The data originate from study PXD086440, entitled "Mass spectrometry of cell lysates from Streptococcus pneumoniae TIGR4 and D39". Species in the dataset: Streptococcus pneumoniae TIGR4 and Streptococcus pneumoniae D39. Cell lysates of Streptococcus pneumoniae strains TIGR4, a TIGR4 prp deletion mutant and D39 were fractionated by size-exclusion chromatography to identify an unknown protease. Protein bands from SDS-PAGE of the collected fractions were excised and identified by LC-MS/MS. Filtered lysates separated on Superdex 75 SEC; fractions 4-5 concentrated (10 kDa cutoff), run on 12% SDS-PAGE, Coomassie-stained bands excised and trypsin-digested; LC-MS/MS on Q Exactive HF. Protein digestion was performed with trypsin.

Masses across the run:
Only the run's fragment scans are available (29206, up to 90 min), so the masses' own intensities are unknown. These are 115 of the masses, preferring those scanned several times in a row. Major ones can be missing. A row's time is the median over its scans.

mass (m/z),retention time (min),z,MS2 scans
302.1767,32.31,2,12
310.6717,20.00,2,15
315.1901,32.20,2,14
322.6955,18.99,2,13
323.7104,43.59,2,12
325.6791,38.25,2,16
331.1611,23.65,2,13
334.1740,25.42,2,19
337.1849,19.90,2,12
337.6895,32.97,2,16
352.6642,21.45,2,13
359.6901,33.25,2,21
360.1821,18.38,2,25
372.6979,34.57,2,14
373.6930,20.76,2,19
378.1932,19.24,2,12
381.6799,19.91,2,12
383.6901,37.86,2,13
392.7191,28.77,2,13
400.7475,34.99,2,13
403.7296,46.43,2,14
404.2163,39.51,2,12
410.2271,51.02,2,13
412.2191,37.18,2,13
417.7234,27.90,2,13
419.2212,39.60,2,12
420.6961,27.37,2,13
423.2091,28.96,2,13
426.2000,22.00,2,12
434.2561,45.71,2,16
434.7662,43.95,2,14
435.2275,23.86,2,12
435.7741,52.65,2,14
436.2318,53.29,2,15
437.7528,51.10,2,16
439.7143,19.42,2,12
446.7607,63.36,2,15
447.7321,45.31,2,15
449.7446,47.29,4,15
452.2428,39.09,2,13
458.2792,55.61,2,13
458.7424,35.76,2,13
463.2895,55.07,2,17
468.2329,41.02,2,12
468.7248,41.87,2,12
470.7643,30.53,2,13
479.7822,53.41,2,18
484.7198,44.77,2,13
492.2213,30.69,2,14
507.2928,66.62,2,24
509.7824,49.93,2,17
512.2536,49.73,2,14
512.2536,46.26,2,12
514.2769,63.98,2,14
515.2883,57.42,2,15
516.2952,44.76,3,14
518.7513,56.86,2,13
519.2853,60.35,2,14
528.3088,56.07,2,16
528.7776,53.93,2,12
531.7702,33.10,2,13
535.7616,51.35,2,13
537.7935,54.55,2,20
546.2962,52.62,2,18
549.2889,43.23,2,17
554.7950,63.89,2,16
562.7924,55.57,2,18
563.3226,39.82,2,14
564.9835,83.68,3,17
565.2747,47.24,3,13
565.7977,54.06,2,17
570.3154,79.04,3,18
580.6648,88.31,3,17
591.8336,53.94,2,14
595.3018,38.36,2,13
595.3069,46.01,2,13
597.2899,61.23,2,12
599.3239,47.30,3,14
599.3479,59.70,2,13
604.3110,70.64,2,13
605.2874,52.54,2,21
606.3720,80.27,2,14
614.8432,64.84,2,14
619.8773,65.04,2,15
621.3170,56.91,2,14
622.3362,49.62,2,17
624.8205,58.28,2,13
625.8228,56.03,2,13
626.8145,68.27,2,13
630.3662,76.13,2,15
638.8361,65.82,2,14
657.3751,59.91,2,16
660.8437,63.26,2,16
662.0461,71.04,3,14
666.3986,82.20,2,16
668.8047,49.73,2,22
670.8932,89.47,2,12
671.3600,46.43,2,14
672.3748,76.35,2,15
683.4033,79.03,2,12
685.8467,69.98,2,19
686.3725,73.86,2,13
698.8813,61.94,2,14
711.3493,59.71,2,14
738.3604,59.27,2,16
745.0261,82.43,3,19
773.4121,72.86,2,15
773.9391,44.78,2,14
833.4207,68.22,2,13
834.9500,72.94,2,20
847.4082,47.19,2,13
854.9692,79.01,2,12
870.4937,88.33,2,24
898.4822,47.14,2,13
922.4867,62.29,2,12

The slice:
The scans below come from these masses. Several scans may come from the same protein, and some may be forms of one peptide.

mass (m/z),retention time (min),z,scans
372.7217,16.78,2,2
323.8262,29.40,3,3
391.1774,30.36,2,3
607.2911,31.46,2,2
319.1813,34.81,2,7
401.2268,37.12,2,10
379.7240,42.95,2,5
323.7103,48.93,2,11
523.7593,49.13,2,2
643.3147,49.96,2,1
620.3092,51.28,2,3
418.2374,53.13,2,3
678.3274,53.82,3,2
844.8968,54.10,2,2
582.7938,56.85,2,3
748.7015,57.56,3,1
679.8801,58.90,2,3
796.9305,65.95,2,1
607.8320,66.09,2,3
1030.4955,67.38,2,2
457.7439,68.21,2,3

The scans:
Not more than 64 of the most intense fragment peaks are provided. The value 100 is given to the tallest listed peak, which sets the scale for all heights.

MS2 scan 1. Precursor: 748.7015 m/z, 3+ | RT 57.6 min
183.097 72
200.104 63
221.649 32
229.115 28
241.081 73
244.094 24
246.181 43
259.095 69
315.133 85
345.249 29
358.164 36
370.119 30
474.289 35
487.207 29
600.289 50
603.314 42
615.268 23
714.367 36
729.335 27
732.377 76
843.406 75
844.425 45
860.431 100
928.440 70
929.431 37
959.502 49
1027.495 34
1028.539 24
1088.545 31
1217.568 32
Top candidate: AQDIKNEEVEEVQEEEVVK
Confidence: confident
Source protein: Protein GrpE (grpE, Q97S73)
Explained peaks:
246.181	y2
345.249	y3
474.289	y4
732.377	y6
860.431	y7
959.502	y8
1088.545	y9
1217.568	y10
200.104	b2
315.133	b3
928.440	b8
1027.495	b9
714.367	y6-H2O
843.406	y7-NH3
600.289	y10-H2O^2+
244.094	internal-QD

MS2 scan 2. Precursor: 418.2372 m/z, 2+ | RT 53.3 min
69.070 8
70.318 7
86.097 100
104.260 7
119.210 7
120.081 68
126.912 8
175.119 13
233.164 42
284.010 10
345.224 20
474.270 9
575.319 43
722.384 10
Top candidate: IFTELGR
Confidence: confident
Source protein: Diaminopimelate decarboxylase (lysA, A0A0H2ZPJ5)
Explained peaks:
175.119	y1
345.224	y3
474.270	y4
575.319	y5
722.384	y6
233.164	a2
86.097	imm(L/I)
120.081	imm(F)

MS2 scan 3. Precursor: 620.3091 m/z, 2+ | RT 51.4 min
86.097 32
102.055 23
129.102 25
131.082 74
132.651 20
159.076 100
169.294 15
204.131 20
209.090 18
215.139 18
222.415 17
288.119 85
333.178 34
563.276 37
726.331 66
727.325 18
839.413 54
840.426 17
Top candidate: SAEILYTEEGK
Confidence: confident
Source protein: Diaminopimelate decarboxylase (lysA, A0A0H2ZPJ5)
Explained peaks:
204.131	y2
333.178	y3
726.331	y6
839.413	y7
159.076	b2
288.119	b3
129.102	y1-H2O
131.082	a2
86.097	imm(L/I)
102.055	imm(E)

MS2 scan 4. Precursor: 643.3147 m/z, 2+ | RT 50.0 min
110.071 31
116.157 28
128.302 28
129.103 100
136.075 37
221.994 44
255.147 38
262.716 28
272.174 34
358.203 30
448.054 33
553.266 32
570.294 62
Top candidate: KNYFYPDNPK
Confidence: fairly confident
Source protein: Aspartyl/glutamyl-tRNA(Asn/Gln) amidotransferase subunit B (gatB, Q04M42)
Explained peaks:
358.203	y3
570.294	y5
553.266	b4
129.103	y1-H2O
136.075	imm(Y)

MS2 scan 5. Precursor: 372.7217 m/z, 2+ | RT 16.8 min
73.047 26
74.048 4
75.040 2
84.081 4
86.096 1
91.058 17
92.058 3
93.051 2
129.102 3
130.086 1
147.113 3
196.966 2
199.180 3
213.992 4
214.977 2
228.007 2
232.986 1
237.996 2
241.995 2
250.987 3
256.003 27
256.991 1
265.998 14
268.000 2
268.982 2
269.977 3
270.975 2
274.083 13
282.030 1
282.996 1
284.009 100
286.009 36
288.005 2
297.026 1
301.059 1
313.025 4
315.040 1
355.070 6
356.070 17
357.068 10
Top candidate: unassigned

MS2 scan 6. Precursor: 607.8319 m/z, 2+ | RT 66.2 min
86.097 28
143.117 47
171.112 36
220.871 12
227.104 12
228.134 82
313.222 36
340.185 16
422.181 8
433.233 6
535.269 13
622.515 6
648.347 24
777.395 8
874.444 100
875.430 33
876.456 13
Top candidate: VAGIPEIISC[Carbamidomethyl]R
Confidence: confident
Source protein: Diaminopimelate decarboxylase (lysA, A0A0H2ZPJ5)
Explained peaks:
422.181	y3
535.269	y4
648.347	y5
777.395	y6
874.444	y7
171.112	b2
228.134	b3
143.117	a2
227.104	internal-PE
340.185	internal-IPE
86.097	imm(L/I)

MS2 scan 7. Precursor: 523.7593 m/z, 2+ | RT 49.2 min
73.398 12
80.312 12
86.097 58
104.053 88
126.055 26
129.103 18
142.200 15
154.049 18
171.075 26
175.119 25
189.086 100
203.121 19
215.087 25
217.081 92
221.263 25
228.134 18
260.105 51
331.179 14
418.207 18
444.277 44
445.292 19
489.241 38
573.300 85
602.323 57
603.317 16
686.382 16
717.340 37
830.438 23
Top candidate: SELDLANER
Confidence: confident
Source protein: Protein GrpE (grpE, Q97S73)
Explained peaks:
175.119	y1
418.207	y3
489.241	y4
602.323	y5
717.340	y6
830.438	y7
217.081	b2
189.086	a2
86.097	imm(L/I)

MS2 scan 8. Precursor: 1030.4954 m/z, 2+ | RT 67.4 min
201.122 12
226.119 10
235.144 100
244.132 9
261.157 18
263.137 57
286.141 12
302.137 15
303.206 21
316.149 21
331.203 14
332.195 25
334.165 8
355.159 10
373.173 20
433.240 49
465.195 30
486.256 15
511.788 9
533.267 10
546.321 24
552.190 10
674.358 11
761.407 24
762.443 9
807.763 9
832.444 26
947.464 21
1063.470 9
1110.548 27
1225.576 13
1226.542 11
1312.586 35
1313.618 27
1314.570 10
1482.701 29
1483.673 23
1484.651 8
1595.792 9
Top candidate: YVSDLGLSDYDASQLTANK
Confidence: confident
Source protein: Aspartyl/glutamyl-tRNA(Asn/Gln) amidotransferase subunit B (gatB, Q04M42)
Explained peaks:
261.157	y2
332.195	y3
433.240	y4
546.321	y5
761.407	y7
832.444	y8
947.464	y9
1110.548	y10
1225.576	y11
1312.586	y12
1482.701	y14
1595.792	y15
263.137	b2
465.195	b4
244.132	y2-NH3
235.144	a2
201.122	internal-LS
316.149	internal-SDL
373.173	internal-SDLG

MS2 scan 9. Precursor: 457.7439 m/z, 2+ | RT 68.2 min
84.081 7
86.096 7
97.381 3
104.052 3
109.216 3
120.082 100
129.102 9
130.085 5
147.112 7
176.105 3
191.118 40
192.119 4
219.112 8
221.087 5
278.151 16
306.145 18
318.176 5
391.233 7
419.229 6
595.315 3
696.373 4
Top candidate: AFTGFLMK
Confidence: confident
Source protein: Aspartyl/glutamyl-tRNA(Asn/Gln) amidotransferase subunit B (gatB, Q04M42)
Explained peaks:
147.112	y1
278.151	y2
391.233	y3
595.315	y5
696.373	y6
219.112	b2
129.102	y1-H2O
130.085	y1-NH3
191.118	a2
306.145	internal-FTG
419.229	internal-TGFL
84.081	imm(K-NH3)
86.096	imm(L/I)
104.052	imm(M)
120.082	imm(F)
192.119	a2 iso1

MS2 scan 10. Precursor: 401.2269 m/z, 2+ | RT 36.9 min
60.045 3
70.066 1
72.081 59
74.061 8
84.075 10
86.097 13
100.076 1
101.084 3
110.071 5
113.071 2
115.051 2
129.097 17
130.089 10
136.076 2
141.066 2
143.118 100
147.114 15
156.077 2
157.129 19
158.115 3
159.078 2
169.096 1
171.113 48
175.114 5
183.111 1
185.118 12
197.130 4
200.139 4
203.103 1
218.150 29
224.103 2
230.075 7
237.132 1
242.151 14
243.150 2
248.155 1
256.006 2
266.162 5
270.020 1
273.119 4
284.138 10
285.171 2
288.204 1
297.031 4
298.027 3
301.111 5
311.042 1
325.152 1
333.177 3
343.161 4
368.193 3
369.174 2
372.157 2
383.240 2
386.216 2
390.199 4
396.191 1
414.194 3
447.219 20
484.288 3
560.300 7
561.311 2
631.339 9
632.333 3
Top candidate: AVALGGDAK
Confidence: confident
Source protein: Aspartyl/glutamyl-tRNA(Asn/Gln) amidotransferase subunit B (gatB, Q04M42)
Explained peaks:
147.114	y1
218.150	y2
333.177	y3
390.199	y4
447.219	y5
560.300	y6
631.339	y7
171.113	b2
242.151	b3
130.089	y1-NH3
200.139	y2-H2O
143.118	a2
115.051	internal-GG
343.161	internal-LGGD
72.081	imm(V)
86.097	imm(L/I)

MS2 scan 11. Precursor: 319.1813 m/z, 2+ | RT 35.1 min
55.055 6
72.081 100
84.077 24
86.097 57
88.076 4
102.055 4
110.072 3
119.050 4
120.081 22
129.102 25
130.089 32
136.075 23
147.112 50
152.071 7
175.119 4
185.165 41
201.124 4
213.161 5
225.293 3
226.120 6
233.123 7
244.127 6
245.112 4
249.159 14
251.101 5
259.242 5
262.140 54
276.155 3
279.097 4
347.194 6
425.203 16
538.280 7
Top candidate: no peptide assigned

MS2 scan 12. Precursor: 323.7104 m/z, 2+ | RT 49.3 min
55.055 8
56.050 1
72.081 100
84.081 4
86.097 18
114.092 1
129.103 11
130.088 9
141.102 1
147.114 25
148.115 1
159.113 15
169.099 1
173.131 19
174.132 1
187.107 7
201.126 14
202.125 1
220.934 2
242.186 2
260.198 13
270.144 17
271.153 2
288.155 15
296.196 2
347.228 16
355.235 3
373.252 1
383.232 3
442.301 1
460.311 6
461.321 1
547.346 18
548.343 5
Top candidate: not identified

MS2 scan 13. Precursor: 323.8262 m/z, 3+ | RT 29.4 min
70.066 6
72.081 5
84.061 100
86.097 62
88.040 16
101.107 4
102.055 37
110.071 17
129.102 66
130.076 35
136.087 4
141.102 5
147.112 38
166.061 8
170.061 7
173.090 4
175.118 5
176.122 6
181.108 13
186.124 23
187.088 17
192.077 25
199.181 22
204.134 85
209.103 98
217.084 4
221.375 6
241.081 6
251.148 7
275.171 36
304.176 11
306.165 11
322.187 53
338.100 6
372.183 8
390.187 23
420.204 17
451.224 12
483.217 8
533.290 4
Top candidate: AHLEEDAGK
Confidence: confident
Source protein: Aspartyl/glutamyl-tRNA(Asn/Gln) amidotransferase subunit B (gatB, Q04M42)
Explained peaks:
147.112	y1
204.134	y2
275.171	y3
209.103	b2
322.187	b3
451.224	b4
129.102	y1-H2O
186.124	y2-H2O
372.183	y4-H2O
187.088	y4-NH3^2+
304.176	b3-H2O
181.108	a2
251.148	internal-HL
86.097	imm(L/I)
88.040	imm(D)
101.107	imm(K)
102.055	imm(E)
110.071	imm(H)

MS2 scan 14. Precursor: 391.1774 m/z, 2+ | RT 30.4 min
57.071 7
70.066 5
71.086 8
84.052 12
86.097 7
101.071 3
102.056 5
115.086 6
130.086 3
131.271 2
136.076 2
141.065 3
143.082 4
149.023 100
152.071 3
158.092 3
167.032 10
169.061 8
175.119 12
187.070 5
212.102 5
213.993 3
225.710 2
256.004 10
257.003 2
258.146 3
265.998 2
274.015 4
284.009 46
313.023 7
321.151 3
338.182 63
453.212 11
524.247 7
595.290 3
Top candidate: EGAADYR
Confidence: confident
Source protein: Aspartyl/glutamyl-tRNA(Asn/Gln) amidotransferase subunit B (gatB, Q04M42)
Explained peaks:
175.119	y1
338.182	y2
453.212	y3
524.247	y4
595.290	y5
187.070	b2
158.092	y1-NH3
321.151	y2-NH3
169.061	b2-H2O
102.056	a1
136.076	imm(Y)

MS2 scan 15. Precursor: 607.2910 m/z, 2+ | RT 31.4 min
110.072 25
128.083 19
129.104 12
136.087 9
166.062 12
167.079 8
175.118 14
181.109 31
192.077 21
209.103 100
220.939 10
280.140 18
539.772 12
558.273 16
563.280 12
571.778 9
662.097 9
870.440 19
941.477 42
Top candidate: AHAEM[Oxidation]QNIQR
Confidence: fairly confident
Source protein: Protein GrpE (grpE, Q97S73)
Explained peaks:
175.118	y1
571.778	y9^2+
209.103	b2
280.140	b3
870.440	y7-CH4SO
941.477	y8-CH4SO
539.772	y9-CH4SO^2+
181.109	a2
110.072	imm(H)

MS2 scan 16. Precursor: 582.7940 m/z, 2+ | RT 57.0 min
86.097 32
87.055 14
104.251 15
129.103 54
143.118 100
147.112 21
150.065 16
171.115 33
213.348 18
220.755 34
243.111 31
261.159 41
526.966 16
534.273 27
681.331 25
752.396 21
Top candidate: AVNQAFSWNK
Confidence: confident
Source protein: Diaminopimelate decarboxylase (lysA, A0A0H2ZPJ5)
Explained peaks:
147.112	y1
261.159	y2
534.273	y4
171.115	b2
129.103	y1-H2O
143.118	a2
243.111	internal-NQ
87.055	imm(N)

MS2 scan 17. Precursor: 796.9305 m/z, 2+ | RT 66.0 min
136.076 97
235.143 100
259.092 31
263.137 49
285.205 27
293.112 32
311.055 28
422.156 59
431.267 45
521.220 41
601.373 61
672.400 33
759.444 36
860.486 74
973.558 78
Top candidate: VYEEVLTSAGLGQVK
Confidence: confident
Source protein: Diaminopimelate decarboxylase (lysA, A0A0H2ZPJ5)
Explained peaks:
431.267	y4
601.373	y6
672.400	y7
759.444	y8
860.486	y9
973.558	y10
263.137	b2
521.220	b4
235.143	a2
259.092	internal-EE
293.112	internal-YE
422.156	internal-YEE
136.076	imm(Y)

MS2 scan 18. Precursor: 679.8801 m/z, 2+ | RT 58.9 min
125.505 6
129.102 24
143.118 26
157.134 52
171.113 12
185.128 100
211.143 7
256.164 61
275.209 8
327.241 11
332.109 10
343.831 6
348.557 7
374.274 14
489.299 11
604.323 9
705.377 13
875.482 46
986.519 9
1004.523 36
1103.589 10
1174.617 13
Top candidate: ALAVEGLTDDVKK
Confidence: confident
Source protein: Protein GrpE (grpE, Q97S73)
Explained peaks:
275.209	y2
374.274	y3
489.299	y4
604.323	y5
705.377	y6
875.482	y8
1004.523	y9
1103.589	y10
1174.617	y11
185.128	b2
256.164	b3
129.102	y1-H2O
986.519	y9-H2O
157.134	a2
143.118	internal-AV-CO
171.113	internal-AV
332.109	internal-TDD

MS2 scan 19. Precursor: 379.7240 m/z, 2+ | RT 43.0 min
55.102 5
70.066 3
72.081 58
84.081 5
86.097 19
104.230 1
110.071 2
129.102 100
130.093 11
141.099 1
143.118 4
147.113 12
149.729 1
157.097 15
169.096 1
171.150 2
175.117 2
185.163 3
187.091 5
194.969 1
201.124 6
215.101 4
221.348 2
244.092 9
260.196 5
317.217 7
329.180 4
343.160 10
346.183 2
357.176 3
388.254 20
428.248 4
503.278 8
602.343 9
Top candidate: GVVDAGIK
Confidence: confident
Source protein: Aspartyl/glutamyl-tRNA(Asn/Gln) amidotransferase subunit B (gatB, Q04M42)
Explained peaks:
147.113	y1
260.196	y2
317.217	y3
388.254	y4
503.278	y5
602.343	y6
157.097	b2
129.102	a2
215.101	internal-VD
244.092	internal-DAG
343.160	internal-VDAG
357.176	internal-DAGI
72.081	imm(V)
84.081	imm(K-NH3)
86.097	imm(L/I)

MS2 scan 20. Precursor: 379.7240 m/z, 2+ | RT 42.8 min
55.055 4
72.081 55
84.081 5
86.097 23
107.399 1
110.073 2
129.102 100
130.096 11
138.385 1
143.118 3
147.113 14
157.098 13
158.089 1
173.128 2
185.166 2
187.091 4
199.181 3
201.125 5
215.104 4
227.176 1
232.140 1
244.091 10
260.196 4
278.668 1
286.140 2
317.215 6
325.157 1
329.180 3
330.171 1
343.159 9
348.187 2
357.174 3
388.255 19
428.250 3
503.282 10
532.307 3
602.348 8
The same precursor as scan 19 and at about the same time. Recurring here: scan 19's b2, y1, y2, y3, y4, y5 and y6.
Top candidate: GVVDAGIK
Confidence: confident
Source protein: Aspartyl/glutamyl-tRNA(Asn/Gln) amidotransferase subunit B (gatB, Q04M42)
Explained peaks:
147.113	y1
260.196	y2
317.215	y3
388.255	y4
503.282	y5
602.348	y6
157.098	b2
129.102	a2
215.104	internal-VD
244.091	internal-DAG
286.140	internal-VDA
343.159	internal-VDAG
357.174	internal-DAGI
72.081	imm(V)
84.081	imm(K-NH3)
86.097	imm(L/I)

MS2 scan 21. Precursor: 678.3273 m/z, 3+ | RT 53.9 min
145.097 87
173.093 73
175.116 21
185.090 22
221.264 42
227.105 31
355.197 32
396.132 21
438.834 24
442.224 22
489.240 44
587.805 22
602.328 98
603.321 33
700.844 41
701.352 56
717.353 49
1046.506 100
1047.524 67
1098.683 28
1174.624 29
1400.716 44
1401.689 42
Compared with scan 7, the neutral mass is about 986.46 Da heavier. The peaks in common include scan 7's y1, y4, y5 and y6.
Top candidate: TAEETTPEKSELDLANER
Confidence: fairly confident
Source protein: Protein GrpE (grpE, Q97S73)
Explained peaks:
175.116	y1
489.240	y4
602.328	y5
717.353	y6
1046.506	y9
1174.624	y10
587.805	y10^2+
1400.716	y12
700.844	y12^2+
173.093	b2
145.097	a2
355.197	internal-PEK

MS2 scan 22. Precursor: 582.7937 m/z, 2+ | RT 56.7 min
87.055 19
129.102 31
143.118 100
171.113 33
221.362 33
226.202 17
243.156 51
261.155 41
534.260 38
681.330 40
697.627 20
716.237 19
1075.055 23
Same precursor as scan 16 and at about the same time. The peaks in common include that scan's b2, y2 and y4.
Top candidate: AVNQAFSWNK
Confidence: fairly confident
Source protein: Diaminopimelate decarboxylase (lysA, A0A0H2ZPJ5)
Explained peaks:
261.155	y2
534.260	y4
681.330	y5
171.113	b2
129.102	y1-H2O
143.118	a2
87.055	imm(N)

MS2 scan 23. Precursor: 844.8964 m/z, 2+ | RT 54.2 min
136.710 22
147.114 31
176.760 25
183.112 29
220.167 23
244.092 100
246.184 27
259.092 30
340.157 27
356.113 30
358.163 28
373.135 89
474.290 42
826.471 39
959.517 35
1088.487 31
Compared with scan 1, the neutral mass is about 555.30 Da lighter. The peaks in common include scan 1's y2, y4 and y8. Shifted by that mass: scan 1's b8 to 373.135 (b3 here).
Top candidate: NEEVEEVQEEEVVK
Confidence: fairly confident
Source protein: Protein GrpE (grpE, Q97S73)
Explained peaks:
147.114	y1
246.184	y2
474.290	y4
959.517	y8
244.092	b2
373.135	b3
356.113	b3-NH3
259.092	internal-EE
358.163	internal-EEV

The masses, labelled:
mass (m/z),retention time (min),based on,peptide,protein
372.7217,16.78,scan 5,unassigned,-
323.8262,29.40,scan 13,AHLEEDAGK,gatB
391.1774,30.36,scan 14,EGAADYR,gatB
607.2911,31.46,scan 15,AHAEM[Oxidation]QNIQR,grpE
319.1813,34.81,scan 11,unassigned,-
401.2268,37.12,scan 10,AVALGGDAK,gatB
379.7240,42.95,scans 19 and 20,GVVDAGIK,gatB
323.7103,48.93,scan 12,unassigned,-
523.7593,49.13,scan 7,SELDLANER,grpE
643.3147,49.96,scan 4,KNYFYPDNPK,gatB
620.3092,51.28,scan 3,SAEILYTEEGK,lysA
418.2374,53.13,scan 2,IFTELGR,lysA
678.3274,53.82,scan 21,TAEETTPEKSELDLANER,grpE
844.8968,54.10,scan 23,NEEVEEVQEEEVVK,grpE
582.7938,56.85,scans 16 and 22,AVNQAFSWNK,lysA
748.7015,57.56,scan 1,AQDIKNEEVEEVQEEEVVK,grpE
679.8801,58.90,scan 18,ALAVEGLTDDVKK,grpE
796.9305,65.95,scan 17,VYEEVLTSAGLGQVK,lysA
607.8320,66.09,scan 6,VAGIPEIISC[Carbamidomethyl]R,lysA
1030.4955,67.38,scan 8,YVSDLGLSDYDASQLTANK,gatB
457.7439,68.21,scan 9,AFTGFLMK,gatB

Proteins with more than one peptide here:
- Scans 1, 7, 15, 18, 21 and 23: 6 peptides of Protein GrpE (grpE, Q97S73). These scans cover residues 2-38, 49-58 and 89-101 of its 174 residues.
- Scans 2, 3, 6, 16, 17 and 22: 5 peptides of Diaminopimelate decarboxylase (lysA, A0A0H2ZPJ5). These scans cover residues 36-45, 129-139, 253-274 and 382-392 of its 416 residues.
- Scans 4, 8, 9, 10, 13, 14, 19 and 20: 7 peptides of Aspartyl/glutamyl-tRNA(Asn/Gln) amidotransferase subunit B (gatB, Q04M42). These scans cover residues 54-61, 79-88, 122-130, 264-270, 305-323, 332-340 and 448-455 of its 480 residues.